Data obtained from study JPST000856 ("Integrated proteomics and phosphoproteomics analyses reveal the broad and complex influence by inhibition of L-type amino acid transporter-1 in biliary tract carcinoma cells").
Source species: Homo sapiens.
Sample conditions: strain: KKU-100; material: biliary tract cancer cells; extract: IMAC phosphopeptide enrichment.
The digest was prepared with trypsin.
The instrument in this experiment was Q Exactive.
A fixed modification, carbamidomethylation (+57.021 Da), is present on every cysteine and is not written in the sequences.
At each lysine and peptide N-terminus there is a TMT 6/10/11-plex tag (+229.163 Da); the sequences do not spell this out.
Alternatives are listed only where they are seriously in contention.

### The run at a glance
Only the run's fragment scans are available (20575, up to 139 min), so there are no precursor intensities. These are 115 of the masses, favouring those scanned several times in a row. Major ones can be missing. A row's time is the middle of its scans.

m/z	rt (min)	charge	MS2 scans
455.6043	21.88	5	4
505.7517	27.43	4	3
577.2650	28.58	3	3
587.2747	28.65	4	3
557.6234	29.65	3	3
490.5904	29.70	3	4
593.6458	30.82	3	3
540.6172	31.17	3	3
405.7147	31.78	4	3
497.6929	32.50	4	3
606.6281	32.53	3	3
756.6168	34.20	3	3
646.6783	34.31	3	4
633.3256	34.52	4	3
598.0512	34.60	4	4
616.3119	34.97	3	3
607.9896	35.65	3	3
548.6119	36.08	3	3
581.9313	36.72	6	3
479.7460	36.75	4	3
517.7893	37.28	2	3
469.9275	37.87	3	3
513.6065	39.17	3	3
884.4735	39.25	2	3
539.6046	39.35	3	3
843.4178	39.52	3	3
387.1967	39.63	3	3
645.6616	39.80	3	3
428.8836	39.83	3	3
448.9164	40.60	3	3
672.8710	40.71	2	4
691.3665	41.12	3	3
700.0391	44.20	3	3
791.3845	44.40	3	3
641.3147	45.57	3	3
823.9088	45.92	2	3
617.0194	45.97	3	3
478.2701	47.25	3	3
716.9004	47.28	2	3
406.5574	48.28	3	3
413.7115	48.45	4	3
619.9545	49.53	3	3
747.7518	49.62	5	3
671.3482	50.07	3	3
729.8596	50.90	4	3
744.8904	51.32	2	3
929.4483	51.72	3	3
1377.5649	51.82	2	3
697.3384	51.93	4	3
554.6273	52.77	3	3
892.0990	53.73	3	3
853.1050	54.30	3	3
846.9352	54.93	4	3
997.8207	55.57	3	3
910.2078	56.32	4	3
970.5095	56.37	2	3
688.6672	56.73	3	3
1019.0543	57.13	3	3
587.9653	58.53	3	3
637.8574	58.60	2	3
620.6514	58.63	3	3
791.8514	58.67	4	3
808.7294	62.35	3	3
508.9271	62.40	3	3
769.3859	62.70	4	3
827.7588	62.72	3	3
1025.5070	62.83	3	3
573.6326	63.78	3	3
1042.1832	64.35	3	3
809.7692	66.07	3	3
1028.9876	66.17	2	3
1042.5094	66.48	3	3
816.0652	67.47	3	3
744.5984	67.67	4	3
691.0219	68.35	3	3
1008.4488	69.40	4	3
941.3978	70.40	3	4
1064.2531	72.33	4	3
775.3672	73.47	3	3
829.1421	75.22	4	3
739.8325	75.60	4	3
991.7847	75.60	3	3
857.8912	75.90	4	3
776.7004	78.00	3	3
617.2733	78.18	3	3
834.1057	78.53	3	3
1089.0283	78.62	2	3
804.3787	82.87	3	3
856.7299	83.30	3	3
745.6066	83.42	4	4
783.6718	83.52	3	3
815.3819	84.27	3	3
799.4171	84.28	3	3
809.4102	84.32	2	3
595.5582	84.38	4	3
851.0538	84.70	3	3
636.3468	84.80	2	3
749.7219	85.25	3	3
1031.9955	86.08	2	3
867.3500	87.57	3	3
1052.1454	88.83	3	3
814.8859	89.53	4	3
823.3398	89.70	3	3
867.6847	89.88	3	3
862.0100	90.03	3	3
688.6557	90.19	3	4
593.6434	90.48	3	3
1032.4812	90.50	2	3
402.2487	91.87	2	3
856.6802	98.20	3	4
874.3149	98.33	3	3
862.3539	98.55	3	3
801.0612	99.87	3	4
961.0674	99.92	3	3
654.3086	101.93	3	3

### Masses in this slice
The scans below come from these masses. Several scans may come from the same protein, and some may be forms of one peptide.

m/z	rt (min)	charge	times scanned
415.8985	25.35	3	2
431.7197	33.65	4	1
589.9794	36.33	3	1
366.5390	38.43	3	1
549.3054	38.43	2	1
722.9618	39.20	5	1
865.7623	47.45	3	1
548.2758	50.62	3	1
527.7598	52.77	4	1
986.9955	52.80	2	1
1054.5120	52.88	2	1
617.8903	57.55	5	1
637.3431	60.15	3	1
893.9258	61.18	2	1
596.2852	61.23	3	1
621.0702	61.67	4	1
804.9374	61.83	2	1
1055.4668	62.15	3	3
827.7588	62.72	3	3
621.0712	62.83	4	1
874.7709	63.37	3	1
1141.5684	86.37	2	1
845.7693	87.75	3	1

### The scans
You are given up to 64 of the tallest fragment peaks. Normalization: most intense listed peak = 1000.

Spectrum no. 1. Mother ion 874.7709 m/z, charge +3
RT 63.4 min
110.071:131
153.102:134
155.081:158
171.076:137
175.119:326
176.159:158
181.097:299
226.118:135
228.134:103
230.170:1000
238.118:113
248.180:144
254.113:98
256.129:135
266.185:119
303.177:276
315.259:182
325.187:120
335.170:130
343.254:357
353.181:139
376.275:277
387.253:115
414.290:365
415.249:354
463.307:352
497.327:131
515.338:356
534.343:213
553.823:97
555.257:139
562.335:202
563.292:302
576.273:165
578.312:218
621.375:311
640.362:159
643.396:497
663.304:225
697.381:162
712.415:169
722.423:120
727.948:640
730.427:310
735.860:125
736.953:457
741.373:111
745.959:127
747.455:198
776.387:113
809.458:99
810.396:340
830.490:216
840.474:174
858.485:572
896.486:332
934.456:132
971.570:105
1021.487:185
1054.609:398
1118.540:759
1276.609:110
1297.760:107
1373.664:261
Proposed sequence: IATQSQIT[Phospho]PPGTPSSALSSGEQR [99%]
Protein: Spindle and centriole-associated protein 1 (SPICE1, Q8N0Z3)
Assignments:
110.071:131 unknown
153.102:134 unknown
155.081:158 int PG
171.076:137 unknown
175.119:326 y1
176.159:158 unknown
181.097:299 unknown
226.118:135 unknown
228.134:103 unknown
230.170:1000 intact tag
238.118:113 int PGT-H2O
248.180:144 unknown
254.113:98 unknown
256.129:135 int PGT
266.185:119 unknown
303.177:276 y2
315.259:182 a1
325.187:120 unknown
335.170:130 unknown
343.254:357 b1
353.181:139 int PPGT
376.275:277 unknown
387.253:115 unknown
414.290:365 b2
415.249:354 unknown
463.307:352 unknown
497.327:131 b3-H2O
515.338:356 b3
534.343:213 unknown
553.823:97 unknown
555.257:139 unknown
562.335:202 unknown
563.292:302 unknown
576.273:165 y5
578.312:218 unknown
621.375:311 unknown
640.362:159 unknown
643.396:497 b4
663.304:225 y6
697.381:162 unknown
712.415:169 b5-H2O
722.423:120 unknown
727.948:640 unknown
730.427:310 b5
735.860:125 y15²⁺
736.953:457 unknown
741.373:111 unknown
745.959:127 unknown
747.455:198 unknown
776.387:113 y7
809.458:99 unknown
810.396:340 unknown
830.490:216 a6
840.474:174 b6-H2O
858.485:572 b6
896.486:332 unknown
934.456:132 y9
971.570:105 b7
1021.487:185 y10
1054.609:398 b8-H3PO4
1118.540:759 y11
1276.609:110 y13
1297.760:107 unknown
1373.664:261 y14

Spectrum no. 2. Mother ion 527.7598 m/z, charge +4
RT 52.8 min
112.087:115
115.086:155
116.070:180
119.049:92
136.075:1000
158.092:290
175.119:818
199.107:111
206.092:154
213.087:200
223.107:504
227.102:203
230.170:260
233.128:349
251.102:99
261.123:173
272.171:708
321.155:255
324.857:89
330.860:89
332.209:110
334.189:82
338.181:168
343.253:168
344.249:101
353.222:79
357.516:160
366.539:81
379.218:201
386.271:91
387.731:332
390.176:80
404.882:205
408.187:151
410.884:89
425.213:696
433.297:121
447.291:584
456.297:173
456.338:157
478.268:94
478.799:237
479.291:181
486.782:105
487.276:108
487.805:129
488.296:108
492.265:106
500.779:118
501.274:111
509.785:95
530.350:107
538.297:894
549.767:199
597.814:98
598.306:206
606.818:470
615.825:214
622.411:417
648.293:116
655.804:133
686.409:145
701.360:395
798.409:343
Proposed sequence: RYRS[Phospho]PEPDPYLSYR [99%]
Protein: Dual specificity protein kinase CLK3 (CLK3, P49761)
Assignments:
112.087:115 imm. R-NH3
115.086:155 unknown
116.070:180 unknown
119.049:92 unknown
136.075:1000 imm. Y
158.092:290 y1-NH3
175.119:818 y1
199.107:111 int PE-CO
206.092:154 unknown
213.087:200 int PD
223.107:504 int SY-CO
227.102:203 int PE
230.170:260 intact tag
233.128:349 int PY-CO
251.102:99 int SY
261.123:173 int PY
272.171:708 unknown
321.155:255 y2-NH3
324.857:89 unknown
330.860:89 unknown
332.209:110 unknown
334.189:82 unknown
338.181:168 y2
343.253:168 unknown
344.249:101 unknown
353.222:79 b3²⁺
357.516:160 unknown
366.539:81 unknown
379.218:201 unknown
386.271:91 b1
387.731:332 b4-H3PO4²⁺
390.176:80 unknown
404.882:205 unknown
408.187:151 y3-NH3
410.884:89 unknown
425.213:696 y3
433.297:121 unknown
447.291:584 unknown
456.297:173 unknown
456.338:157 unknown
478.268:94 unknown
478.799:237 unknown
479.291:181 unknown
486.782:105 unknown
487.276:108 unknown
487.805:129 unknown
488.296:108 unknown
492.265:106 unknown
500.779:118 b6-H3PO4²⁺
501.274:111 unknown
509.785:95 unknown
530.350:107 unknown
538.297:894 y4
549.767:199 b6²⁺
597.814:98 unknown
598.306:206 unknown
606.818:470 b8-H3PO4²⁺
615.825:214 unknown
622.411:417 unknown
648.293:116 unknown
655.804:133 b8²⁺
686.409:145 unknown
701.360:395 y5
798.409:343 y6

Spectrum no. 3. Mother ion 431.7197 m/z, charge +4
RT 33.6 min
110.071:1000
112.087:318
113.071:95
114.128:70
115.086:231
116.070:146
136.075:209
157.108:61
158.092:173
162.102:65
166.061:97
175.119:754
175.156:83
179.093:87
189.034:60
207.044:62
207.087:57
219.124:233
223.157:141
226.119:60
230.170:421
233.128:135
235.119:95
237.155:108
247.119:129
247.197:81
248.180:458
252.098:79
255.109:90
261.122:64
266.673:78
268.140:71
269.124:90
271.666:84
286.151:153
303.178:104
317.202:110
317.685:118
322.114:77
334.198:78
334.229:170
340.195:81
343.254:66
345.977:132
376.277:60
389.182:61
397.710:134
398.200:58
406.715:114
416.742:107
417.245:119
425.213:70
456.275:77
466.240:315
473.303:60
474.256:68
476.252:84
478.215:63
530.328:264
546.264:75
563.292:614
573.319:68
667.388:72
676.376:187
Proposed sequence: SRS[Phospho]HDRLPYQR [99%]
Protein: Dual specificity protein kinase CLK3 (CLK3, P49761)
Assignments:
110.071:1000 imm. H
112.087:318 imm. R-NH3
113.071:95 unknown
114.128:70 unknown
115.086:231 unknown
116.070:146 unknown
136.075:209 imm. Y
157.108:61 y1-H2O
158.092:173 y1-NH3
162.102:65 unknown
166.061:97 unknown
175.119:754 y1
175.156:83 unknown
179.093:87 unknown
189.034:60 unknown
207.044:62 unknown
207.087:57 unknown
219.124:233 unknown
223.157:141 unknown
226.119:60 unknown
230.170:421 intact tag
233.128:135 int PY-CO
235.119:95 unknown
237.155:108 b2²⁺
247.119:129 unknown
247.197:81 unknown
248.180:458 unknown
252.098:79 unknown
255.109:90 unknown
261.122:64 int PY
266.673:78 unknown
268.140:71 unknown
269.124:90 unknown
271.666:84 b3-H3PO4²⁺
286.151:153 y2-NH3
303.178:104 y2
317.202:110 b1
317.685:118 unknown
322.114:77 unknown
334.198:78 unknown
334.229:170 unknown
340.195:81 b4-H3PO4²⁺
343.254:66 unknown
345.977:132 unknown
376.277:60 unknown
389.182:61 b4²⁺
397.710:134 b5-H3PO4²⁺
398.200:58 unknown
406.715:114 unknown
416.742:107 y6²⁺
417.245:119 unknown
425.213:70 unknown
456.275:77 b2-NH3
466.240:315 y3
473.303:60 b2
474.256:68 y7²⁺
476.252:84 unknown
478.215:63 unknown
530.328:264 unknown
546.264:75 y4-NH3
563.292:614 y4
573.319:68 unknown
667.388:72 unknown
676.376:187 y5

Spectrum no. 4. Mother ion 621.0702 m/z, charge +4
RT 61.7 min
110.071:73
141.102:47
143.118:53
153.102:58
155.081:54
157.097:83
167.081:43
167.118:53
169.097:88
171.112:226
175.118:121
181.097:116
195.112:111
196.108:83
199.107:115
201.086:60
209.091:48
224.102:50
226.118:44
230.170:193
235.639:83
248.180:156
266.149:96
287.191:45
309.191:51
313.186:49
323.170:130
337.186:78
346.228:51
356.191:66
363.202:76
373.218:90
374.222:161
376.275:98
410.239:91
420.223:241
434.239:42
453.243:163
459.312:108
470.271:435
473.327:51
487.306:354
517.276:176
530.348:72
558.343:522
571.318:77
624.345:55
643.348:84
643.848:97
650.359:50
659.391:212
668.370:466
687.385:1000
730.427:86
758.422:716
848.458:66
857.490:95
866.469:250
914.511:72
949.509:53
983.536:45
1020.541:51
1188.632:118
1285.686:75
Proposed sequence: GSLAEAVGSPPPAAT[Phospho]PTPTPPTR [95%]
Protein: Epsin-1 (EPN1, Q9Y6I3)
Assignments:
110.071:73 unknown
141.102:47 int PA-CO
143.118:53 int AV-CO
153.102:58 unknown
155.081:54 unknown
157.097:83 int VG
167.081:43 unknown
167.118:53 int PP-CO
169.097:88 int PA
171.112:226 int AV
175.118:121 y1
181.097:116 int PT-H2O
195.112:111 int PP
196.108:83 unknown
199.107:115 int PT
201.086:60 int AE
209.091:48 unknown
224.102:50 unknown
226.118:44 unknown
230.170:193 intact tag
235.639:83 y4²⁺
248.180:156 unknown
266.149:96 int PPA
287.191:45 b1
309.191:51 unknown
313.186:49 unknown
323.170:130 unknown
337.186:78 int PPAA
346.228:51 a2
356.191:66 y3-NH3
363.202:76 int PPPA
373.218:90 y3
374.222:161 b2
376.275:98 unknown
410.239:91 unknown
420.223:241 unknown
434.239:42 int PPPAA
453.243:163 y4-NH3
459.312:108 a3
470.271:435 y4
473.327:51 unknown
487.306:354 b3
517.276:176 unknown
530.348:72 a4
558.343:522 b4
571.318:77 y5
624.345:55 unknown
643.348:84 y13-H3PO4²⁺
643.848:97 y13-H3PO4²⁺ 13C
650.359:50 y6-H2O
659.391:212 a5
668.370:466 y6
687.385:1000 b5
730.427:86 a6
758.422:716 b6
848.458:66 y8-H2O
857.490:95 b7
866.469:250 y8
914.511:72 b8
949.509:53 y9-H3PO4
983.536:45 b9-H2O
1020.541:51 y10-H3PO4
1188.632:118 y12-H3PO4
1285.686:75 y13-H3PO4

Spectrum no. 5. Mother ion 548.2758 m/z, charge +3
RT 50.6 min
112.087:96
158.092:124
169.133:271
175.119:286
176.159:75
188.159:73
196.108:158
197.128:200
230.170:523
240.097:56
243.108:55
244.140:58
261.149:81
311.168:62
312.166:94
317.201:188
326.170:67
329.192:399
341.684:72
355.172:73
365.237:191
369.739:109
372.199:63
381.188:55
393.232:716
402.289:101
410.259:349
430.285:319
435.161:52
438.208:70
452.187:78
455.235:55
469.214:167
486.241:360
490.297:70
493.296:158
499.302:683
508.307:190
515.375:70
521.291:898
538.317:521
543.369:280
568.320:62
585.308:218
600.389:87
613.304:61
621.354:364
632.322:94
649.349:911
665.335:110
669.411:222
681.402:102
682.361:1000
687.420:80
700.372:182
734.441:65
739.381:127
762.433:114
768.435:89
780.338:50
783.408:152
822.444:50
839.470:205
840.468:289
Proposed sequence: YQQITPVNQS[Phospho]R [99%]
Protein: Mitogen-activated protein kinase kinase kinase 20 (MAP3K20, Q9NYL2)
Assignments:
112.087:96 imm. R-NH3
158.092:124 y1-NH3
169.133:271 int PV-CO
175.119:286 y1
176.159:75 unknown
188.159:73 unknown
196.108:158 unknown
197.128:200 int PV
230.170:523 intact tag
240.097:56 unknown
243.108:55 int NQ
244.140:58 y2-H3PO4
261.149:81 unknown
311.168:62 int PVN
312.166:94 unknown
317.201:188 unknown
326.170:67 unknown
329.192:399 unknown
341.684:72 y6-H3PO4²⁺
355.172:73 unknown
365.237:191 a1
369.739:109 unknown
372.199:63 y3-H3PO4
381.188:55 unknown
393.232:716 b1
402.289:101 unknown
410.259:349 unknown
430.285:319 unknown
435.161:52 unknown
438.208:70 unknown
452.187:78 unknown
455.235:55 unknown
469.214:167 unknown
486.241:360 y4-H3PO4
490.297:70 unknown
493.296:158 a2
499.302:683 unknown
508.307:190 unknown
515.375:70 unknown
521.291:898 b2
538.317:521 unknown
543.369:280 unknown
568.320:62 unknown
585.308:218 y5-H3PO4
600.389:87 unknown
613.304:61 unknown
621.354:364 a3
632.322:94 b3-NH3
649.349:911 b3
665.335:110 unknown
669.411:222 unknown
681.402:102 unknown
682.361:1000 y6-H3PO4
687.420:80 unknown
700.372:182 unknown
734.441:65 a4
739.381:127 unknown
762.433:114 b4
768.435:89 unknown
780.338:50 y6
783.408:152 y7-H3PO4
822.444:50 unknown
839.470:205 unknown
840.468:289 unknown

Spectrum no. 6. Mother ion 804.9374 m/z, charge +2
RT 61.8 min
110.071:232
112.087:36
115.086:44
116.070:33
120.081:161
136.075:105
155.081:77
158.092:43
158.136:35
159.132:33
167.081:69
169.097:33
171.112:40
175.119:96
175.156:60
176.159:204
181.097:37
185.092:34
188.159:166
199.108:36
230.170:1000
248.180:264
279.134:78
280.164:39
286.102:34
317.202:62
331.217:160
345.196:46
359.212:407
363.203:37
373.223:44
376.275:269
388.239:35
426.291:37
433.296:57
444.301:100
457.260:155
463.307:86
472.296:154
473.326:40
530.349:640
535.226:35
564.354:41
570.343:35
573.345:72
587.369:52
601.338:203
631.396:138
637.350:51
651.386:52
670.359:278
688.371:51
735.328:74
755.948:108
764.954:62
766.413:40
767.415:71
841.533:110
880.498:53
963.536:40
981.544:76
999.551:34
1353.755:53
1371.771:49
Proposed sequence: ELES[Phospho]PLTPGK [99%]
Protein: Zinc finger protein 609 (ZNF609, O15014)
Assignments:
110.071:232 unknown
112.087:36 unknown
115.086:44 unknown
116.070:33 unknown
120.081:161 unknown
136.075:105 unknown
155.081:77 int PG
158.092:43 unknown
158.136:35 unknown
159.132:33 unknown
167.081:69 unknown
169.097:33 unknown
171.112:40 int TP-CO
175.119:96 unknown
175.156:60 unknown
176.159:204 unknown
181.097:37 int TP-H2O
185.092:34 unknown
188.159:166 unknown
199.108:36 int TP
230.170:1000 intact tag
248.180:264 unknown
279.134:78 unknown
280.164:39 unknown
286.102:34 unknown
317.202:62 unknown
331.217:160 a1
345.196:46 unknown
359.212:407 b1
363.203:37 unknown
373.223:44 unknown
376.275:269 y1
388.239:35 unknown
426.291:37 unknown
433.296:57 y2
444.301:100 a2
457.260:155 unknown
463.307:86 unknown
472.296:154 b2
473.326:40 unknown
530.349:640 y3
535.226:35 unknown
564.354:41 unknown
570.343:35 unknown
573.345:72 a3
587.369:52 unknown
601.338:203 b3
631.396:138 y4
637.350:51 unknown
651.386:52 unknown
670.359:278 b4-H3PO4
688.371:51 unknown
735.328:74 unknown
755.948:108 precursor-H3PO4²⁺
764.954:62 unknown
766.413:40 unknown
767.415:71 b5-H3PO4
841.533:110 y6
880.498:53 b6-H3PO4
963.536:40 unknown
981.544:76 b7-H3PO4
999.551:34 unknown
1353.755:53 unknown
1371.771:49 unknown

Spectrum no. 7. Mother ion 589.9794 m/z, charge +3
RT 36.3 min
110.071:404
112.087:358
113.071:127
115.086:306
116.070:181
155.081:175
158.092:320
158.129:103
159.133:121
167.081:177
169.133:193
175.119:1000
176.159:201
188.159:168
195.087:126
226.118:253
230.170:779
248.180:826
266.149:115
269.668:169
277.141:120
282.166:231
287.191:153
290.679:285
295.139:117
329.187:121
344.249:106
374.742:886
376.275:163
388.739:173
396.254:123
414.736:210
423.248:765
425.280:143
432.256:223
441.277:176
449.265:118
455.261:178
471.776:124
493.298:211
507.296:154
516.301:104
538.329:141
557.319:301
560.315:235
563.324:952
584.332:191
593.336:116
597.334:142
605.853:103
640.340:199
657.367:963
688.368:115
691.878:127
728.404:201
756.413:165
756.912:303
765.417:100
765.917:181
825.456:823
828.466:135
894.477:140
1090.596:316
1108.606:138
Proposed sequence: GHRPVS[Phospho]PAPGASGLR [99%]
Protein: Zinc finger protein Rlf (RLF, Q13129)
Assignments:
110.071:404 imm. H
112.087:358 imm. R-NH3
113.071:127 unknown
115.086:306 unknown
116.070:181 unknown
155.081:175 int PG
158.092:320 y1-NH3
158.129:103 unknown
159.133:121 unknown
167.081:177 unknown
169.133:193 unknown
175.119:1000 y1
176.159:201 unknown
188.159:168 unknown
195.087:126 unknown
226.118:253 int APG
230.170:779 intact tag
248.180:826 unknown
266.149:115 int PAP
269.668:169 unknown
277.141:120 unknown
282.166:231 b3-NH3²⁺
287.191:153 b1
290.679:285 b3²⁺
295.139:117 unknown
329.187:121 y7²⁺
344.249:106 unknown
374.742:886 unknown
376.275:163 unknown
388.739:173 b5²⁺
396.254:123 a2
414.736:210 unknown
423.248:765 b6-H3PO4²⁺
425.280:143 unknown
432.256:223 y4
441.277:176 unknown
449.265:118 unknown
455.261:178 unknown
471.776:124 b7-H3PO4²⁺
493.298:211 unknown
507.296:154 b8-H3PO4²⁺
516.301:104 unknown
538.329:141 unknown
557.319:301 precursor-H3PO4³⁺
560.315:235 y6
563.324:952 b3-NH3
584.332:191 b10-H3PO4²⁺
593.336:116 unknown
597.334:142 unknown
605.853:103 unknown
640.340:199 y7-NH3
657.367:963 y7
688.368:115 unknown
691.878:127 b13-H3PO4²⁺
728.404:201 y8
756.413:165 unknown
756.912:303 unknown
765.417:100 unknown
765.917:181 unknown
825.456:823 y9
828.466:135 unknown
894.477:140 y10-H3PO4
1090.596:316 y12-H3PO4
1108.606:138 unknown

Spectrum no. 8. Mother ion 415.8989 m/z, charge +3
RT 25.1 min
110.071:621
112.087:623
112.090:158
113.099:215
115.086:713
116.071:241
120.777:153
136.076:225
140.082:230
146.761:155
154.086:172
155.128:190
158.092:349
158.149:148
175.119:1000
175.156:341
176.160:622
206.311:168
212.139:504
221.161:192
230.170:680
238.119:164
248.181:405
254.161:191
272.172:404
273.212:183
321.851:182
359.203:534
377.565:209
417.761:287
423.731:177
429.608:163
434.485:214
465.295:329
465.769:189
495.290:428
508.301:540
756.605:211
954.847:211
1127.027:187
Proposed sequence: no confident match

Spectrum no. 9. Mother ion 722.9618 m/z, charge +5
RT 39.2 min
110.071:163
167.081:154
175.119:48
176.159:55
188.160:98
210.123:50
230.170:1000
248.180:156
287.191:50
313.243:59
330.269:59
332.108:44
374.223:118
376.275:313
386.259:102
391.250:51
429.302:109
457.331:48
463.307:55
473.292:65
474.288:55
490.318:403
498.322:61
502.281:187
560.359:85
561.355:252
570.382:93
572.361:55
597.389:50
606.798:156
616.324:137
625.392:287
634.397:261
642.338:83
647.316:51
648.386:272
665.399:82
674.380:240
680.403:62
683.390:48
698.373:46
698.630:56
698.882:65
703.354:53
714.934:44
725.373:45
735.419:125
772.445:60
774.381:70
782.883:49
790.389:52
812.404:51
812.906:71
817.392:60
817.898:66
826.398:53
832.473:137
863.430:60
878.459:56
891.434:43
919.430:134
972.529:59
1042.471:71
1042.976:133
Proposed sequence: GSQNSSEHRPPASSTSEDVKAS[Phospho]PSSANK at M+1 [99%]
Protein: Zinc finger protein 609 (ZNF609, O15014)
Assignments:
110.071:163 imm. H
167.081:154 unknown
175.119:48 unknown
176.159:55 unknown
188.160:98 unknown
210.123:50 unknown
230.170:1000 intact tag
248.180:156 unknown
287.191:50 b1
313.243:59 unknown
330.269:59 unknown
332.108:44 int SED
374.223:118 b2
376.275:313 y1
386.259:102 unknown
391.250:51 unknown
429.302:109 int KA
457.331:48 int VK
463.307:55 unknown
473.292:65 y2-NH3
474.288:55 a3
490.318:403 y2
498.322:61 unknown
502.281:187 b3
560.359:85 unknown
561.355:252 y3
570.382:93 unknown
572.361:55 int DVK
597.389:50 unknown
606.798:156 b9²⁺
616.324:137 b4
625.392:287 unknown
634.397:261 unknown
642.338:83 unknown
647.316:51 unknown
648.386:272 y4
665.399:82 y9-H3PO4²⁺
674.380:240 unknown
680.403:62 unknown
683.390:48 unknown
698.373:46 unknown
698.630:56 unknown
698.882:65 unknown
703.354:53 b5
714.934:44 y10-H3PO4²⁺
725.373:45 unknown
735.419:125 y5
772.445:60 y11-H3PO4²⁺
774.381:70 unknown
782.883:49 b13²⁺
790.389:52 b6
812.404:51 unknown
812.906:71 unknown
817.392:60 b14-H2O²⁺
817.898:66 b14-H2O²⁺ 13C
826.398:53 b14²⁺
832.473:137 y6
863.430:60 unknown
878.459:56 unknown
891.434:43 a7
919.430:134 b7
972.529:59 y8-H3PO4
1042.471:71 b18²⁺
1042.976:133 b18²⁺ 13C

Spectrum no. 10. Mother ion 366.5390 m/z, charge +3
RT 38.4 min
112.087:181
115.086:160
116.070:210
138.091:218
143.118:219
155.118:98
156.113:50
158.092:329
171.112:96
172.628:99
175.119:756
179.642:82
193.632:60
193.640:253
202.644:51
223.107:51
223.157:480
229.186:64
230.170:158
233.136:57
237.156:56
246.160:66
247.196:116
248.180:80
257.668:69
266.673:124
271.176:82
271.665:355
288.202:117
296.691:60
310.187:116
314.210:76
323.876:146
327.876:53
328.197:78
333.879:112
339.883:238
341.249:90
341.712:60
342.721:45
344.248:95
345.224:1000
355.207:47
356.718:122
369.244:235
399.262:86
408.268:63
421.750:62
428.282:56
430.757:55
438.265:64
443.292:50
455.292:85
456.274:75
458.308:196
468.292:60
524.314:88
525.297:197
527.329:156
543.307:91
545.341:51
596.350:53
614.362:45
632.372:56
Proposed sequence: RSS[Phospho]IGLR [85%]; RS[Phospho]SIGLR [15%]
Localization is not certain.
Protein: Cell division cycle-associated 7-like protein (CDCA7L, Q96GN5)
Assignments for the leading candidate:
112.087:181 imm. R-NH3
115.086:160 unknown
116.070:210 unknown
138.091:218 unknown
143.118:219 int IG-CO
155.118:98 unknown
156.113:50 unknown
158.092:329 y1-NH3
171.112:96 int IG
172.628:99 unknown
175.119:756 y1
179.642:82 unknown
193.632:60 unknown
193.640:253 b1²⁺
202.644:51 unknown
223.107:51 unknown
223.157:480 unknown
229.186:64 unknown
230.170:158 intact tag
233.136:57 unknown
237.156:56 b2²⁺
246.160:66 unknown
247.196:116 unknown
248.180:80 unknown
257.668:69 unknown
266.673:124 unknown
271.176:82 y2-NH3
271.665:355 b3-H3PO4²⁺
288.202:117 y2
296.691:60 unknown
310.187:116 unknown
314.210:76 unknown
323.876:146 unknown
327.876:53 unknown
328.197:78 y3-NH3
333.879:112 precursor-H3PO4³⁺
339.883:238 unknown
341.249:90 unknown
341.712:60 unknown
342.721:45 unknown
344.248:95 unknown
345.224:1000 y3
355.207:47 unknown
356.718:122 b5-H3PO4²⁺
369.244:235 unknown
399.262:86 unknown
408.268:63 unknown
421.750:62 unknown
428.282:56 unknown
430.757:55 unknown
438.265:64 unknown
443.292:50 unknown
455.292:85 b2-H2O
456.274:75 b2-NH3
458.308:196 y4
468.292:60 unknown
524.314:88 unknown
525.297:197 unknown
527.329:156 y5-H3PO4
543.307:91 unknown
545.341:51 unknown
596.350:53 unknown
614.362:45 y6-H3PO4
632.372:56 unknown

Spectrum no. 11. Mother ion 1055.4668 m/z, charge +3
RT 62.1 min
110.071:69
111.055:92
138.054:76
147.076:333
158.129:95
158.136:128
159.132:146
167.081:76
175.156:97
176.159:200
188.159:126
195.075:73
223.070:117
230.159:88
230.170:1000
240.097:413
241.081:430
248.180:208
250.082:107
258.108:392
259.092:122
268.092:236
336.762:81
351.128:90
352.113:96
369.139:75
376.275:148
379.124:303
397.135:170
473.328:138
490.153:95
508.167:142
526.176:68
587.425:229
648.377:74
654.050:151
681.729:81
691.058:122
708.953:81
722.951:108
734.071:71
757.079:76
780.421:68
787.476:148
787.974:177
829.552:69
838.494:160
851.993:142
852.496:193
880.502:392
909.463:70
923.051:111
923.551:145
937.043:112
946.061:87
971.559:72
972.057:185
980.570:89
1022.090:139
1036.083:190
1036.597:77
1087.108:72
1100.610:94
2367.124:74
Proposed sequence: KLEKEEEEGIS[Phospho]QES[Phospho]S[Phospho]EEEQ [90%]
Protein: High mobility group protein HMG-I/HMG-Y (HMGA1, P17096)
Assignments:
110.071:69 unknown
111.055:92 unknown
138.054:76 unknown
147.076:333 y1
158.129:95 unknown
158.136:128 unknown
159.132:146 unknown
167.081:76 unknown
175.156:97 unknown
176.159:200 unknown
188.159:126 unknown
195.075:73 unknown
223.070:117 unknown
230.159:88 unknown
230.170:1000 intact tag
240.097:413 unknown
241.081:430 unknown
248.180:208 unknown
250.082:107 unknown
258.108:392 y2-H2O
259.092:122 y2-NH3
268.092:236 unknown
336.762:81 unknown
351.128:90 unknown
352.113:96 unknown
369.139:75 unknown
376.275:148 unknown
379.124:303 unknown
397.135:170 unknown
473.328:138 unknown
490.153:95 unknown
508.167:142 unknown
526.176:68 unknown
587.425:229 b1
648.377:74 unknown
654.050:151 unknown
681.729:81 unknown
691.058:122 unknown
708.953:81 unknown
722.951:108 b6²⁺
734.071:71 unknown
757.079:76 unknown
780.421:68 unknown
787.476:148 b7²⁺
787.974:177 b7²⁺ 13C
829.552:69 b3
838.494:160 unknown
851.993:142 b8²⁺
852.496:193 b8²⁺ 13C
880.502:392 b9²⁺
909.463:70 unknown
923.051:111 unknown
923.551:145 unknown
937.043:112 b10²⁺
946.061:87 unknown
971.559:72 b11-H3PO4²⁺
972.057:185 unknown
980.570:89 unknown
1022.090:139 unknown
1036.083:190 unknown
1036.597:77 unknown
1087.108:72 unknown
1100.610:94 unknown
2367.124:74 unknown

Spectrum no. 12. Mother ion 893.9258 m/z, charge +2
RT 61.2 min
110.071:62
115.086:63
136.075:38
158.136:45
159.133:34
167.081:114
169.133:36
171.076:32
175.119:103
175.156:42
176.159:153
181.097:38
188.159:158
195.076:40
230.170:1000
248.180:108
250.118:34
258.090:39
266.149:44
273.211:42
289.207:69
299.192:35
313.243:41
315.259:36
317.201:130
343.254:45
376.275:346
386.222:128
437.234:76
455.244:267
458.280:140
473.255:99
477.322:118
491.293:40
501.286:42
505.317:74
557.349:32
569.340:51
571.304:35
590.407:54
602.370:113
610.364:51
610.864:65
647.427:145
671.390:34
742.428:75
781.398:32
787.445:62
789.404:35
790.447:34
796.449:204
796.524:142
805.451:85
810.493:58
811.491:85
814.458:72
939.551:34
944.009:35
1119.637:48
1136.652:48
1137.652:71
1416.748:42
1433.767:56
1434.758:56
Proposed sequence: SS[Phospho]S[Phospho]PTQYGLTK [35%]; SS[Phospho]SPT[Phospho]QYGLTK [30%]; SSS[Phospho]PT[Phospho]QYGLTK [30%]
Localization is not certain.
Protein: Mitogen-activated protein kinase kinase kinase 20 (MAP3K20, Q9NYL2)
Assignments for the leading candidate:
110.071:62 unknown
115.086:63 unknown
136.075:38 imm. Y
158.136:45 unknown
159.133:34 unknown
167.081:114 unknown
169.133:36 unknown
171.076:32 unknown
175.119:103 unknown
175.156:42 unknown
176.159:153 unknown
181.097:38 unknown
188.159:158 unknown
195.076:40 unknown
230.170:1000 intact tag
248.180:108 unknown
250.118:34 unknown
258.090:39 unknown
266.149:44 unknown
273.211:42 unknown
289.207:69 a1
299.192:35 unknown
313.243:41 unknown
315.259:36 unknown
317.201:130 b1
343.254:45 unknown
376.275:346 y1
386.222:128 b2-H3PO4
437.234:76 unknown
455.244:267 unknown
458.280:140 unknown
473.255:99 unknown
477.322:118 y2
491.293:40 unknown
501.286:42 unknown
505.317:74 unknown
557.349:32 unknown
569.340:51 unknown
571.304:35 unknown
590.407:54 y3
602.370:113 unknown
610.364:51 unknown
610.864:65 unknown
647.427:145 y4
671.390:34 unknown
742.428:75 unknown
781.398:32 unknown
787.445:62 unknown
789.404:35 unknown
790.447:34 unknown
796.449:204 unknown
796.524:142 unknown
805.451:85 unknown
810.493:58 y5
811.491:85 unknown
814.458:72 unknown
939.551:34 unknown
944.009:35 unknown
1119.637:48 unknown
1136.652:48 y8
1137.652:71 unknown
1416.748:42 unknown
1433.767:56 unknown
1434.758:56 unknown

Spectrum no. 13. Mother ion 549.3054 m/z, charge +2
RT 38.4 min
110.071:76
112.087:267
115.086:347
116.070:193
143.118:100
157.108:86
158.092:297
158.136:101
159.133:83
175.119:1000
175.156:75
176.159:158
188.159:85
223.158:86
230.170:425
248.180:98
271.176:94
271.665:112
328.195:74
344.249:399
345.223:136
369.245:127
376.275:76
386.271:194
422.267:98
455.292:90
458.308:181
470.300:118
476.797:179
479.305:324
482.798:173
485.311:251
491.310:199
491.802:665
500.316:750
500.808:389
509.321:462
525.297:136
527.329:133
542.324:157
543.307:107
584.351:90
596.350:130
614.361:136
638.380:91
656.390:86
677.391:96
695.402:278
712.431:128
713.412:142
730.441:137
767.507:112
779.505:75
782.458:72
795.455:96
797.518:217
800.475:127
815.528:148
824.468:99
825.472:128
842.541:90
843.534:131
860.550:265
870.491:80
The same neutral mass as scan 10, at another charge and at about the same time. The peaks in common include that scan's y1, y3 and y4.
Proposed sequence: RSS[Phospho]IGLR [90%]; RS[Phospho]SIGLR [10%]
Localization is not certain.
Protein: Cell division cycle-associated 7-like protein (CDCA7L, Q96GN5)
Assignments for the leading candidate:
110.071:76 unknown
112.087:267 imm. R-NH3
115.086:347 unknown
116.070:193 unknown
143.118:100 unknown
157.108:86 y1-H2O
158.092:297 y1-NH3
158.136:101 unknown
159.133:83 unknown
175.119:1000 y1
175.156:75 unknown
176.159:158 unknown
188.159:85 unknown
223.158:86 unknown
230.170:425 intact tag
248.180:98 unknown
271.176:94 y2-NH3
271.665:112 unknown
328.195:74 y3-NH3
344.249:399 unknown
345.223:136 y3
369.245:127 unknown
376.275:76 unknown
386.271:194 b1
422.267:98 unknown
455.292:90 b2-H2O
458.308:181 y4
470.300:118 unknown
476.797:179 unknown
479.305:324 unknown
482.798:173 unknown
485.311:251 unknown
491.310:199 unknown
491.802:665 unknown
500.316:750 precursor-H3PO4²⁺
500.808:389 unknown
509.321:462 unknown
525.297:136 unknown
527.329:133 y5-H3PO4
542.324:157 b3-H3PO4
543.307:107 unknown
584.351:90 unknown
596.350:130 unknown
614.361:136 y6-H3PO4
638.380:91 unknown
656.390:86 unknown
677.391:96 unknown
695.402:278 unknown
712.431:128 b5-H3PO4
713.412:142 unknown
730.441:137 unknown
767.507:112 unknown
779.505:75 unknown
782.458:72 unknown
795.455:96 unknown
797.518:217 unknown
800.475:127 unknown
815.528:148 unknown
824.468:99 unknown
825.472:128 unknown
842.541:90 unknown
843.534:131 unknown
860.550:265 unknown
870.491:80 unknown

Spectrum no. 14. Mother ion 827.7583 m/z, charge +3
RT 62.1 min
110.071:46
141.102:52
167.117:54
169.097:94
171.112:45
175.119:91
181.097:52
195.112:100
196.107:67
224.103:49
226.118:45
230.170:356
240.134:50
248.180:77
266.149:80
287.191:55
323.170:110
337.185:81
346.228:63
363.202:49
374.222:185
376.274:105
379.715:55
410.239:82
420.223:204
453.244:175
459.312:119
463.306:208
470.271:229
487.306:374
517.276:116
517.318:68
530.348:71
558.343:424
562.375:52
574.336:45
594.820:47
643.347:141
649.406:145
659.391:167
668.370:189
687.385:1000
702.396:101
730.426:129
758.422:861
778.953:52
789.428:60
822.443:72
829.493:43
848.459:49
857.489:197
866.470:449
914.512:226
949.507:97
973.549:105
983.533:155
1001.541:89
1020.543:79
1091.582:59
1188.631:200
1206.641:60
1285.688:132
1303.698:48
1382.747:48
Same neutral mass as scan 4, in a different charge state and at about the same time. Recurring here: scan 4's b5, b6, b7, b8, y1, y4, y6 and y8.
Proposed sequence: GSLAEAVGSPPPAAT[Phospho]PTPTPPTR [98%]
Protein: Epsin-1 (EPN1, Q9Y6I3)
Assignments:
110.071:46 unknown
141.102:52 int PA-CO
167.117:54 int PP-CO
169.097:94 int PA
171.112:45 int AV
175.119:91 y1
181.097:52 unknown
195.112:100 int PP
196.107:67 unknown
224.103:49 unknown
226.118:45 unknown
230.170:356 intact tag
240.134:50 int PAA
248.180:77 unknown
266.149:80 int PPA
287.191:55 b1
323.170:110 unknown
337.185:81 int PPAA
346.228:63 a2
363.202:49 int PPPA
374.222:185 b2
376.274:105 unknown
379.715:55 unknown
410.239:82 unknown
420.223:204 unknown
453.244:175 y4-NH3
459.312:119 a3
463.306:208 unknown
470.271:229 y4
487.306:374 b3
517.276:116 unknown
517.318:68 unknown
530.348:71 a4
558.343:424 b4
562.375:52 unknown
574.336:45 unknown
594.820:47 y12-H3PO4²⁺
643.347:141 y13-H3PO4²⁺
649.406:145 unknown
659.391:167 a5
668.370:189 y6
687.385:1000 b5
702.396:101 unknown
730.426:129 a6
758.422:861 b6
778.953:52 unknown
789.428:60 unknown
822.443:72 unknown
829.493:43 a7
848.459:49 y8-H2O
857.489:197 b7
866.470:449 y8
914.512:226 b8
949.507:97 y9-H3PO4
973.549:105 a9
983.533:155 b9-H2O
1001.541:89 b9
1020.543:79 y10-H3PO4
1091.582:59 y11-H3PO4
1188.631:200 y12-H3PO4
1206.641:60 unknown
1285.688:132 y13-H3PO4
1303.698:48 unknown
1382.747:48 y14-H3PO4

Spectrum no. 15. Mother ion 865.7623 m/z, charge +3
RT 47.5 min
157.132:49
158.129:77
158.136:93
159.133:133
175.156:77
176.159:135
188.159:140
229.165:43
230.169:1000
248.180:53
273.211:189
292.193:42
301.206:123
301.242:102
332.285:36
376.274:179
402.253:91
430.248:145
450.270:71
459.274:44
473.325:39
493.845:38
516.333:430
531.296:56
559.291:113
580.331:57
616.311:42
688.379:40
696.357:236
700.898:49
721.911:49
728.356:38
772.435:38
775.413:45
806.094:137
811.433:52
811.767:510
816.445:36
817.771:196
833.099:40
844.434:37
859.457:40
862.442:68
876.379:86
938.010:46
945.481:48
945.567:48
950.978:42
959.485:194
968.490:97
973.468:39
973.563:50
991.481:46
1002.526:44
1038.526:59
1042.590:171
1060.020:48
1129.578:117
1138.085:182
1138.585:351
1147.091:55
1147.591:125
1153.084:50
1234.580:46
Proposed sequence: AEEGKS[Phospho]PFRESSGDGM[Oxidation]K [98%]
Protein: Zinc finger protein 609 (ZNF609, O15014)
Assignments:
157.132:49 unknown
158.129:77 unknown
158.136:93 unknown
159.133:133 unknown
175.156:77 unknown
176.159:135 unknown
188.159:140 unknown
229.165:43 unknown
230.169:1000 intact tag
248.180:53 unknown
273.211:189 a1
292.193:42 unknown
301.206:123 b1
301.242:102 unknown
332.285:36 unknown
376.274:179 y1
402.253:91 a2
430.248:145 b2
450.270:71 unknown
459.274:44 unknown
473.325:39 unknown
493.845:38 unknown
516.333:430 y3-CH4SO
531.296:56 a3
559.291:113 b3
580.331:57 y3
616.311:42 b4
688.379:40 y5-CH4SO
696.357:236 y11-CH4SO²⁺
700.898:49 unknown
721.911:49 b9-H3PO4²⁺
728.356:38 y11²⁺
772.435:38 unknown
775.413:45 y6-CH4SO
806.094:137 unknown
811.433:52 unknown
811.767:510 unknown
816.445:36 unknown
817.771:196 unknown
833.099:40 precursor-H3PO4³⁺
844.434:37 unknown
859.457:40 unknown
862.442:68 y7-CH4SO
876.379:86 unknown
938.010:46 unknown
945.481:48 unknown
945.567:48 a5
950.978:42 unknown
959.485:194 b14-H3PO4²⁺
968.490:97 unknown
973.468:39 unknown
973.563:50 b5
991.481:46 y8-CH4SO
1002.526:44 unknown
1038.526:59 unknown
1042.590:171 b6-H3PO4
1060.020:48 unknown
1129.578:117 unknown
1138.085:182 unknown
1138.585:351 unknown
1147.091:55 unknown
1147.591:125 y9-CH4SO
1153.084:50 unknown
1234.580:46 unknown

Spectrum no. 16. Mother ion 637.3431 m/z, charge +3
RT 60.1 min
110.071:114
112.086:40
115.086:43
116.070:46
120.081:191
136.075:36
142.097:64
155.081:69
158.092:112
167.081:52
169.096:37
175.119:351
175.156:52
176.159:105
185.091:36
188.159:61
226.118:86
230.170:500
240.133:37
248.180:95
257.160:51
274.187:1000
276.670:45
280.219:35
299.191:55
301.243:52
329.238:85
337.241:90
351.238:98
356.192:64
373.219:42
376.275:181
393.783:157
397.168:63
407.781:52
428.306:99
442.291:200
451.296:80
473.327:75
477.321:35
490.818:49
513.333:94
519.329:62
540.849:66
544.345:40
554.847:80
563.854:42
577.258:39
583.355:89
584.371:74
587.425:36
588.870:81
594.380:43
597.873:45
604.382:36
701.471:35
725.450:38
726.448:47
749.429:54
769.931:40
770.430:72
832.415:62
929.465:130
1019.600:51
Proposed sequence: KNLS[Phospho]PGAVESDVR [99%]
Protein: Coatomer subunit alpha (COPA, P53621)
Assignments:
110.071:114 unknown
112.086:40 imm. R-NH3
115.086:43 unknown
116.070:46 unknown
120.081:191 unknown
136.075:36 unknown
142.097:64 unknown
155.081:69 unknown
158.092:112 y1-NH3
167.081:52 unknown
169.096:37 unknown
175.119:351 y1
175.156:52 unknown
176.159:105 unknown
185.091:36 unknown
188.159:61 unknown
226.118:86 int PGA
230.170:500 intact tag
240.133:37 unknown
248.180:95 unknown
257.160:51 y2-NH3
274.187:1000 y2
276.670:45 unknown
280.219:35 unknown
299.191:55 unknown
301.243:52 unknown
329.238:85 unknown
337.241:90 unknown
351.238:98 b2²⁺
356.192:64 unknown
373.219:42 unknown
376.275:181 unknown
393.783:157 unknown
397.168:63 unknown
407.781:52 b3²⁺
428.306:99 unknown
442.291:200 b4-H3PO4²⁺
451.296:80 unknown
473.327:75 unknown
477.321:35 unknown
490.818:49 b5-H3PO4²⁺
513.333:94 unknown
519.329:62 b6-H3PO4²⁺
540.849:66 unknown
544.345:40 unknown
554.847:80 b7-H3PO4²⁺
563.854:42 unknown
577.258:39 unknown
583.355:89 unknown
584.371:74 unknown
587.425:36 b1
588.870:81 unknown
594.380:43 unknown
597.873:45 unknown
604.382:36 b8-H3PO4²⁺
701.471:35 b2
725.450:38 unknown
726.448:47 unknown
749.429:54 unknown
769.931:40 b11-H3PO4²⁺
770.430:72 b11-H3PO4²⁺ 13C
832.415:62 y8
929.465:130 y9
1019.600:51 unknown

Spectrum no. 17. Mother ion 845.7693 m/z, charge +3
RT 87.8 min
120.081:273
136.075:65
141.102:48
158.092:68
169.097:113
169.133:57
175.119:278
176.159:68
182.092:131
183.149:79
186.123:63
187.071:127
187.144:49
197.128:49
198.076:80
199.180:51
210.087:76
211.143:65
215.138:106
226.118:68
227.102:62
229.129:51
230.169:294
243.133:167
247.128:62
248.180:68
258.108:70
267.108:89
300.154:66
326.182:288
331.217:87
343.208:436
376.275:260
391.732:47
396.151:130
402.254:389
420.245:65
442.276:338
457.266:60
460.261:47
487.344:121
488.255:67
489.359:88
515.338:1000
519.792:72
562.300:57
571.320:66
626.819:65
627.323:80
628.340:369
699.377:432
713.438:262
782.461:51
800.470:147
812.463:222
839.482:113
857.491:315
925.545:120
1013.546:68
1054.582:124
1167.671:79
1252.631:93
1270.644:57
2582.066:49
Proposed sequence: TALPTSGSS[Phospho]AGELELLAGEVPAR [50%]; TALPTSGS[Phospho]SAGELELLAGEVPAR [45%]
Localization is not certain.
Protein: Epsin-1 (EPN1, Q9Y6I3)
Assignments for the leading candidate:
120.081:273 unknown
136.075:65 unknown
141.102:48 int PA-CO
158.092:68 y1-NH3
169.097:113 int PA
169.133:57 int VP-CO
175.119:278 y1
176.159:68 unknown
182.092:131 unknown
183.149:79 int LP-CO
186.123:63 unknown
187.071:127 int GE
187.144:49 unknown
197.128:49 int VP
198.076:80 unknown
199.180:51 unknown
210.087:76 unknown
211.143:65 int LP
215.138:106 int EL-CO
226.118:68 unknown
227.102:62 unknown
229.129:51 y2-NH3
230.169:294 intact tag
243.133:167 int EL
247.128:62 unknown
248.180:68 unknown
258.108:70 int AGE
267.108:89 unknown
300.154:66 int GEL
326.182:288 y3-NH3
331.217:87 b1
343.208:436 y3
376.275:260 unknown
391.732:47 unknown
396.151:130 unknown
402.254:389 b2
420.245:65 unknown
442.276:338 y4
457.266:60 unknown
460.261:47 unknown
487.344:121 a3
488.255:67 unknown
489.359:88 unknown
515.338:1000 b3
519.792:72 unknown
562.300:57 unknown
571.320:66 y5
626.819:65 unknown
627.323:80 unknown
628.340:369 y6
699.377:432 y7
713.438:262 b5
782.461:51 b6-H2O
800.470:147 b6
812.463:222 y8
839.482:113 b7-H2O
857.491:315 b7
925.545:120 y9
1013.546:68 b9-H3PO4
1054.582:124 y10
1167.671:79 y11
1252.631:93 unknown
1270.644:57 b12-H3PO4
2582.066:49 unknown

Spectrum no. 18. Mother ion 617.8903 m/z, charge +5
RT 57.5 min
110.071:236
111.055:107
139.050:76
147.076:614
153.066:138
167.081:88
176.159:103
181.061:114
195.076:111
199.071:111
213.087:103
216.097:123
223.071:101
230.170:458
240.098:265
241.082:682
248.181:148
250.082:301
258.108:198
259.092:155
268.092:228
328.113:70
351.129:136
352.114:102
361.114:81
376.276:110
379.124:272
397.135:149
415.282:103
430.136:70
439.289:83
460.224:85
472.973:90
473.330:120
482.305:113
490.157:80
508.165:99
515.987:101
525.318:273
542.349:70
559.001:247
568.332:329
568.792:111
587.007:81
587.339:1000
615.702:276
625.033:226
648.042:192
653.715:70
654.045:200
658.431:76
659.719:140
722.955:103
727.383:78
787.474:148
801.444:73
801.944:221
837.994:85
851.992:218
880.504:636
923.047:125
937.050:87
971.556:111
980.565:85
Proposed sequence: KLEKEEEEGISQES[Phospho]S[Phospho]EEEQ at M+1 [50%]; KLEKEEEEGIS[Phospho]QESS[Phospho]EEEQ at M+1 [25%]; KLEKEEEEGIS[Phospho]QES[Phospho]SEEEQ at M+1 [20%]
Localization is not certain.
Protein: High mobility group protein HMG-I/HMG-Y (HMGA1, P17096)
Assignments for the leading candidate:
110.071:236 unknown
111.055:107 unknown
139.050:76 unknown
147.076:614 y1
153.066:138 unknown
167.081:88 unknown
176.159:103 unknown
181.061:114 unknown
195.076:111 unknown
199.071:111 unknown
213.087:103 unknown
216.097:123 int SQ
223.071:101 unknown
230.170:458 intact tag
240.098:265 unknown
241.082:682 unknown
248.181:148 unknown
250.082:301 unknown
258.108:198 y2-H2O
259.092:155 y2-NH3
268.092:228 unknown
328.113:70 unknown
351.129:136 unknown
352.114:102 unknown
361.114:81 unknown
376.276:110 unknown
379.124:272 unknown
397.135:149 unknown
415.282:103 b3²⁺
430.136:70 unknown
439.289:83 b5³⁺
460.224:85 unknown
472.973:90 unknown
473.330:120 unknown
482.305:113 b6³⁺
490.157:80 unknown
508.165:99 unknown
515.987:101 unknown
525.318:273 b7³⁺
542.349:70 unknown
559.001:247 unknown
568.332:329 b8³⁺
568.792:111 unknown
587.007:81 unknown
587.339:1000 b9³⁺
615.702:276 unknown
625.033:226 b10³⁺
648.042:192 unknown
653.715:70 unknown
654.045:200 b11³⁺
658.431:76 b5²⁺
659.719:140 unknown
722.955:103 b6²⁺
727.383:78 unknown
787.474:148 b7²⁺
801.444:73 unknown
801.944:221 unknown
837.994:85 unknown
851.992:218 b8²⁺
880.504:636 b9²⁺
923.047:125 unknown
937.050:87 b10²⁺
971.556:111 b11-H2O²⁺
980.565:85 b11²⁺

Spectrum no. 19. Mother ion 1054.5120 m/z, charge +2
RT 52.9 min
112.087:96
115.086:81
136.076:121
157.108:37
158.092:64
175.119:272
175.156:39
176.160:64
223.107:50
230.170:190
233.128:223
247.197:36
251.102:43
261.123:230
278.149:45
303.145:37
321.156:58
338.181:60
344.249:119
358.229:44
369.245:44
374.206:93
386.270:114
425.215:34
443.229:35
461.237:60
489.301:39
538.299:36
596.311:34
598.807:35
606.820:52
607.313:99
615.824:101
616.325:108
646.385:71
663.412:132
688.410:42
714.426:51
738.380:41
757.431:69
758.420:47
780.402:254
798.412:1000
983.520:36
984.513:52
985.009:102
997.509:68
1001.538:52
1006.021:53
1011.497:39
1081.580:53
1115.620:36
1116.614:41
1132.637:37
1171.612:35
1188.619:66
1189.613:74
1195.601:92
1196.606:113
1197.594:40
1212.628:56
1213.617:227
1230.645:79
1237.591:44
The same neutral mass as scan 2, at another charge and at about the same time. Shared peaks include that scan's b1, y1, y2, y3, y4 and y6.
Proposed sequence: RYRS[Phospho]PEPDPYLSYR [85%]; RYRSPEPDPYLS[Phospho]YR [10%]
Localization is not certain.
Protein: Dual specificity protein kinase CLK3 (CLK3, P49761)
Assignments for the leading candidate:
112.087:96 imm. R-NH3
115.086:81 unknown
136.076:121 imm. Y
157.108:37 y1-H2O
158.092:64 y1-NH3
175.119:272 y1
175.156:39 unknown
176.160:64 unknown
223.107:50 unknown
230.170:190 intact tag
233.128:223 unknown
247.197:36 unknown
251.102:43 unknown
261.123:230 unknown
278.149:45 unknown
303.145:37 unknown
321.156:58 y2-NH3
338.181:60 y2
344.249:119 unknown
358.229:44 unknown
369.245:44 unknown
374.206:93 int PYL
386.270:114 b1
425.215:34 y3
443.229:35 unknown
461.237:60 int PYLS
489.301:39 unknown
538.299:36 y4
596.311:34 unknown
598.807:35 unknown
606.820:52 b8-H3PO4²⁺
607.313:99 unknown
615.824:101 unknown
616.325:108 unknown
646.385:71 unknown
663.412:132 unknown
688.410:42 b3-NH3
714.426:51 unknown
738.380:41 unknown
757.431:69 unknown
758.420:47 unknown
780.402:254 y6-H2O
798.412:1000 y6
983.520:36 unknown
984.513:52 unknown
985.009:102 unknown
997.509:68 unknown
1001.538:52 unknown
1006.021:53 unknown
1011.497:39 unknown
1081.580:53 unknown
1115.620:36 unknown
1116.614:41 unknown
1132.637:37 unknown
1171.612:35 unknown
1188.619:66 unknown
1189.613:74 unknown
1195.601:92 unknown
1196.606:113 unknown
1197.594:40 unknown
1212.628:56 b8-H3PO4
1213.617:227 unknown
1230.645:79 unknown
1237.591:44 unknown

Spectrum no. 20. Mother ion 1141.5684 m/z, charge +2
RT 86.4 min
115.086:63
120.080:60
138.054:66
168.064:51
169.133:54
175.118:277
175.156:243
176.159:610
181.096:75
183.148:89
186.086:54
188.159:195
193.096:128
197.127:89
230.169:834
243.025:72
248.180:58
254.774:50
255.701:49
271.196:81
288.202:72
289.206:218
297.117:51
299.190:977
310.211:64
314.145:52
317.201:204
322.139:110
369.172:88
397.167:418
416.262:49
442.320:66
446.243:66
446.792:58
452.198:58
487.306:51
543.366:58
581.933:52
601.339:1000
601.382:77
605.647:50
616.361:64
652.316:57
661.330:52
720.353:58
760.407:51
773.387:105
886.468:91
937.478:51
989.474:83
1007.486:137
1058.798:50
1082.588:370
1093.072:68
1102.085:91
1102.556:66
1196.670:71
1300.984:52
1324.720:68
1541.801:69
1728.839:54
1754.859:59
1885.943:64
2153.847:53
Proposed sequence: S[Phospho]PTFSEELPVLGDGQQLR [98%]
Protein: Spindle and centriole-associated protein 1 (SPICE1, Q8N0Z3)
Assignments:
115.086:63 unknown
120.080:60 imm. F
138.054:66 unknown
168.064:51 unknown
169.133:54 unknown
175.118:277 y1
175.156:243 unknown
176.159:610 unknown
181.096:75 unknown
183.148:89 unknown
186.086:54 unknown
188.159:195 unknown
193.096:128 unknown
197.127:89 unknown
230.169:834 intact tag
243.025:72 unknown
248.180:58 unknown
254.774:50 unknown
255.701:49 unknown
271.196:81 unknown
288.202:72 y2
289.206:218 unknown
297.117:51 unknown
299.190:977 unknown
310.211:64 int LPV
314.145:52 int GQQ
317.201:204 unknown
322.139:110 unknown
369.172:88 a1
397.167:418 b1
416.262:49 y3
442.320:66 unknown
446.243:66 unknown
446.792:58 unknown
452.198:58 unknown
487.306:51 unknown
543.366:58 unknown
581.933:52 unknown
601.339:1000 y5
601.382:77 unknown
605.647:50 unknown
616.361:64 unknown
652.316:57 unknown
661.330:52 unknown
720.353:58 unknown
760.407:51 unknown
773.387:105 y7
886.468:91 y8
937.478:51 unknown
989.474:83 b7-H3PO4
1007.486:137 unknown
1058.798:50 unknown
1082.588:370 y10
1093.072:68 unknown
1102.085:91 unknown
1102.556:66 b8-H3PO4
1196.670:71 unknown
1300.984:52 unknown
1324.720:68 y12
1541.801:69 unknown
1728.839:54 unknown
1754.859:59 unknown
1885.943:64 y17
2153.847:53 unknown

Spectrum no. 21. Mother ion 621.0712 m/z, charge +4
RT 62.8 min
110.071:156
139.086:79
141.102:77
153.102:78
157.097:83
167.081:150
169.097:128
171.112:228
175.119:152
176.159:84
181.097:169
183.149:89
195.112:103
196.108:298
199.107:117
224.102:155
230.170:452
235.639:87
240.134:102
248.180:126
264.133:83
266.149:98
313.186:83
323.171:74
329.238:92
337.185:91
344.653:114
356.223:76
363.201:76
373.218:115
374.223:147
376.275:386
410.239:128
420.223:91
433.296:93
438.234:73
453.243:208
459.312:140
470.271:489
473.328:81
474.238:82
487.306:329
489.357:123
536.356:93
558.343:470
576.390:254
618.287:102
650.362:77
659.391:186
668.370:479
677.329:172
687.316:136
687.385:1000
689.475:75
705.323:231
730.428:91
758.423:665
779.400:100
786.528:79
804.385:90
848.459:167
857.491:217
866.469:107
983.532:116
The same neutral mass as scan 14, in a different charge state. A modification may sit on another residue here, which would move the fragments between the two sites. The peaks in common include scan 14's b4, b5, b6, b7, y1, y4, y6 and y8.
Proposed sequence: GSLAEAVGS[Phospho]PPPAATPTPTPPTR [60%]; GSLAEAVGSPPPAAT[Phospho]PTPTPPTR [30%]; GSLAEAVGSPPPAATPT[Phospho]PTPPTR [10%]
Localization is not certain.
Protein: Epsin-1 (EPN1, Q9Y6I3)
Assignments for the leading candidate:
110.071:156 unknown
139.086:79 unknown
141.102:77 int PA-CO
153.102:78 unknown
157.097:83 int VG
167.081:150 unknown
169.097:128 int PA
171.112:228 int AV
175.119:152 y1
176.159:84 unknown
181.097:169 int TP-H2O
183.149:89 unknown
195.112:103 int PP
196.108:298 unknown
199.107:117 int TP
224.102:155 unknown
230.170:452 intact tag
235.639:87 y4²⁺
240.134:102 int PAA
248.180:126 unknown
264.133:83 unknown
266.149:98 int PPA
313.186:83 unknown
323.171:74 unknown
329.238:92 unknown
337.185:91 int PPAA
344.653:114 unknown
356.223:76 unknown
363.201:76 int PPPA
373.218:115 y3
374.223:147 b2
376.275:386 unknown
410.239:128 unknown
420.223:91 unknown
433.296:93 unknown
438.234:73 int PPAAT
453.243:208 y4-NH3
459.312:140 a3
470.271:489 y4
473.328:81 unknown
474.238:82 unknown
487.306:329 b3
489.357:123 unknown
536.356:93 unknown
558.343:470 b4
576.390:254 unknown
618.287:102 unknown
650.362:77 y6-H2O
659.391:186 a5
668.370:479 y6
677.329:172 unknown
687.316:136 unknown
687.385:1000 b5
689.475:75 unknown
705.323:231 unknown
730.428:91 a6
758.423:665 b6
779.400:100 unknown
786.528:79 unknown
804.385:90 unknown
848.459:167 y8-H2O
857.491:217 b7
866.469:107 y8
983.532:116 b9-H3PO4

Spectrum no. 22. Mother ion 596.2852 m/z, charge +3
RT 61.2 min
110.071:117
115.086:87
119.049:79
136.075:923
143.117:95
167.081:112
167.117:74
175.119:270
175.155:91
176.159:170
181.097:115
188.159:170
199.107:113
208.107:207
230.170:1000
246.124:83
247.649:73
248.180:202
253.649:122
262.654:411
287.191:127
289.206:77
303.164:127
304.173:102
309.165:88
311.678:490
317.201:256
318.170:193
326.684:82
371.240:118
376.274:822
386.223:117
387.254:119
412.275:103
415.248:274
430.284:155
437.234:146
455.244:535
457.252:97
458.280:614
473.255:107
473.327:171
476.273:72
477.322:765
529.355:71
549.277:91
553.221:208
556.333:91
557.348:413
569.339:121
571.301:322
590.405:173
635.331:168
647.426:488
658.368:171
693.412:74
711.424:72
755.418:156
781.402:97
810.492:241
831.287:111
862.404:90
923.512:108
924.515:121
Proposed sequence: SS[Phospho]S[Phospho]PTQYGLTK [75%]; SSS[Phospho]PT[Phospho]QYGLTK [10%]; SS[Phospho]SPT[Phospho]QYGLTK [10%]
Localization is not certain.
Protein: Mitogen-activated protein kinase kinase kinase 20 (MAP3K20, Q9NYL2)
Assignments for the leading candidate:
110.071:117 unknown
115.086:87 unknown
119.049:79 unknown
136.075:923 imm. Y
143.117:95 unknown
167.081:112 unknown
167.117:74 unknown
175.119:270 unknown
175.155:91 unknown
176.159:170 unknown
181.097:115 unknown
188.159:170 unknown
199.107:113 unknown
208.107:207 unknown
230.170:1000 intact tag
246.124:83 unknown
247.649:73 unknown
248.180:202 unknown
253.649:122 unknown
262.654:411 unknown
287.191:127 y3-NH3²⁺
289.206:77 a1
303.164:127 unknown
304.173:102 unknown
309.165:88 unknown
311.678:490 unknown
317.201:256 b1
318.170:193 unknown
326.684:82 unknown
371.240:118 unknown
376.274:822 y1
386.223:117 b2-H3PO4
387.254:119 unknown
412.275:103 unknown
415.248:274 unknown
430.284:155 unknown
437.234:146 unknown
455.244:535 unknown
457.252:97 unknown
458.280:614 unknown
473.255:107 unknown
473.327:171 unknown
476.273:72 unknown
477.322:765 y2
529.355:71 unknown
549.277:91 unknown
553.221:208 b3-H3PO4
556.333:91 unknown
557.348:413 unknown
569.339:121 unknown
571.301:322 unknown
590.405:173 y3
635.331:168 unknown
647.426:488 y4
658.368:171 unknown
693.412:74 unknown
711.424:72 unknown
755.418:156 unknown
781.402:97 unknown
810.492:241 y5
831.287:111 b5-H2O
862.404:90 unknown
923.512:108 unknown
924.515:121 unknown

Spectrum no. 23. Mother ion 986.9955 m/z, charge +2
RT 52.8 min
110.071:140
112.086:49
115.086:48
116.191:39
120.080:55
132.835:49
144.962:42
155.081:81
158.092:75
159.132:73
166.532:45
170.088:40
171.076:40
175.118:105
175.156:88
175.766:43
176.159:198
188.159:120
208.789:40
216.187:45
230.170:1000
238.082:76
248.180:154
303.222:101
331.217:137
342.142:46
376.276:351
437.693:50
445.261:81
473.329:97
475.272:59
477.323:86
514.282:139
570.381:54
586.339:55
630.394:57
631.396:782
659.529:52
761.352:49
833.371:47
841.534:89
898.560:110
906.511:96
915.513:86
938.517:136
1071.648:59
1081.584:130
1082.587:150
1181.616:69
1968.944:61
Proposed sequence: TNS[Phospho]M[Oxidation]GSATGPLPGTK [90%]; TNSM[Oxidation]GS[Phospho]ATGPLPGTK [5%]
Localization is not certain.
Protein: Zinc finger protein 609 (ZNF609, O15014)
Assignments for the leading candidate:
110.071:140 unknown
112.086:49 unknown
115.086:48 unknown
116.191:39 unknown
120.080:55 unknown
132.835:49 unknown
144.962:42 unknown
155.081:81 unknown
158.092:75 unknown
159.132:73 unknown
166.532:45 unknown
170.088:40 unknown
171.076:40 unknown
175.118:105 unknown
175.156:88 unknown
175.766:43 unknown
176.159:198 unknown
188.159:120 unknown
208.789:40 unknown
216.187:45 unknown
230.170:1000 intact tag
238.082:76 unknown
248.180:154 unknown
303.222:101 a1
331.217:137 b1
342.142:46 unknown
376.276:351 y1
437.693:50 unknown
445.261:81 b2
473.329:97 unknown
475.272:59 unknown
477.323:86 y2
514.282:139 b3-H3PO4
570.381:54 unknown
586.339:55 unknown
630.394:57 unknown
631.396:782 y4
659.529:52 unknown
761.352:49 unknown
833.371:47 unknown
841.534:89 y6
898.560:110 y7
906.511:96 unknown
915.513:86 unknown
938.517:136 unknown
1071.648:59 unknown
1081.584:130 unknown
1082.587:150 unknown
1181.616:69 unknown
1968.944:61 unknown

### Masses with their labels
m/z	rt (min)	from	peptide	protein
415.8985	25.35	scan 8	unknown	-
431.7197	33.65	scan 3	SRS[Phospho]HDRLPYQR	CLK3
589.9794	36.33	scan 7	GHRPVS[Phospho]PAPGASGLR	RLF
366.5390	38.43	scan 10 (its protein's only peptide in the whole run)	RSS[Phospho]IGLR (site uncertain)	CDCA7L (rests on one peptide)
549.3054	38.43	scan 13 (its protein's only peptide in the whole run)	RSS[Phospho]IGLR (site uncertain)	CDCA7L (rests on one peptide)
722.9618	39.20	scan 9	GSQNSSEHRPPASSTSEDVKAS[Phospho]PSSANK at M+1	ZNF609
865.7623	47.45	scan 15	AEEGKS[Phospho]PFRESSGDGM[Oxidation]K	ZNF609
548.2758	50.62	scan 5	YQQITPVNQS[Phospho]R	MAP3K20
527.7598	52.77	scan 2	RYRS[Phospho]PEPDPYLSYR	CLK3
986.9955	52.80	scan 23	TNS[Phospho]M[Oxidation]GSATGPLPGTK (site uncertain)	ZNF609
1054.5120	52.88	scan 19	RYRS[Phospho]PEPDPYLSYR (site uncertain)	CLK3
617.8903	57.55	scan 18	KLEKEEEEGISQES[Phospho]S[Phospho]EEEQ at M+1 (site uncertain)	HMGA1
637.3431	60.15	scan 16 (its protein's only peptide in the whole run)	KNLS[Phospho]PGAVESDVR	COPA (rests on one peptide)
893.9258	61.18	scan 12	SS[Phospho]S[Phospho]PTQYGLTK (site uncertain)	MAP3K20
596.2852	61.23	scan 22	SS[Phospho]S[Phospho]PTQYGLTK (site uncertain)	MAP3K20
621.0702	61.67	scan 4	GSLAEAVGSPPPAAT[Phospho]PTPTPPTR	EPN1
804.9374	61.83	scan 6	ELES[Phospho]PLTPGK	ZNF609
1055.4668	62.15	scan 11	KLEKEEEEGIS[Phospho]QES[Phospho]S[Phospho]EEEQ	HMGA1
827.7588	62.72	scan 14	GSLAEAVGSPPPAAT[Phospho]PTPTPPTR	EPN1
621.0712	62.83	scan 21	GSLAEAVGS[Phospho]PPPAATPTPTPPTR (site uncertain)	EPN1
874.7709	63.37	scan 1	IATQSQIT[Phospho]PPGTPSSALSSGEQR	SPICE1
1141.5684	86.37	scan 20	S[Phospho]PTFSEELPVLGDGQQLR	SPICE1
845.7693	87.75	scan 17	TALPTSGSS[Phospho]AGELELLAGEVPAR (site uncertain)	EPN1

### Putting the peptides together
- Scans 1 and 20: 2 peptides of Spindle and centriole-associated protein 1 (SPICE1, Q8N0Z3). These scans cover residues 228-250 and 640-657 of its 855 residues.
- Scans 2, 3 and 19: 2 peptides of Dual specificity protein kinase CLK3 (CLK3, P49761). These scans cover residues 6-19 and 49-59 of its 490 residues.
- Scans 4, 14, 17 and 21: 2 peptides of Epsin-1 (EPN1, Q9Y6I3). These scans cover residues 412-434 and 446-468 of its 576 residues.
- Scans 5, 12 and 22: 2 peptides of Mitogen-activated protein kinase kinase kinase 20 (MAP3K20, Q9NYL2). These scans cover residues 624-645 of its 800 residues.
- Scans 6, 9, 15 and 23: 4 peptides of Zinc finger protein 609 (ZNF609, O15014). These scans cover residues 412-439, 465-479, 740-749 and 753-769 of its 1411 residues.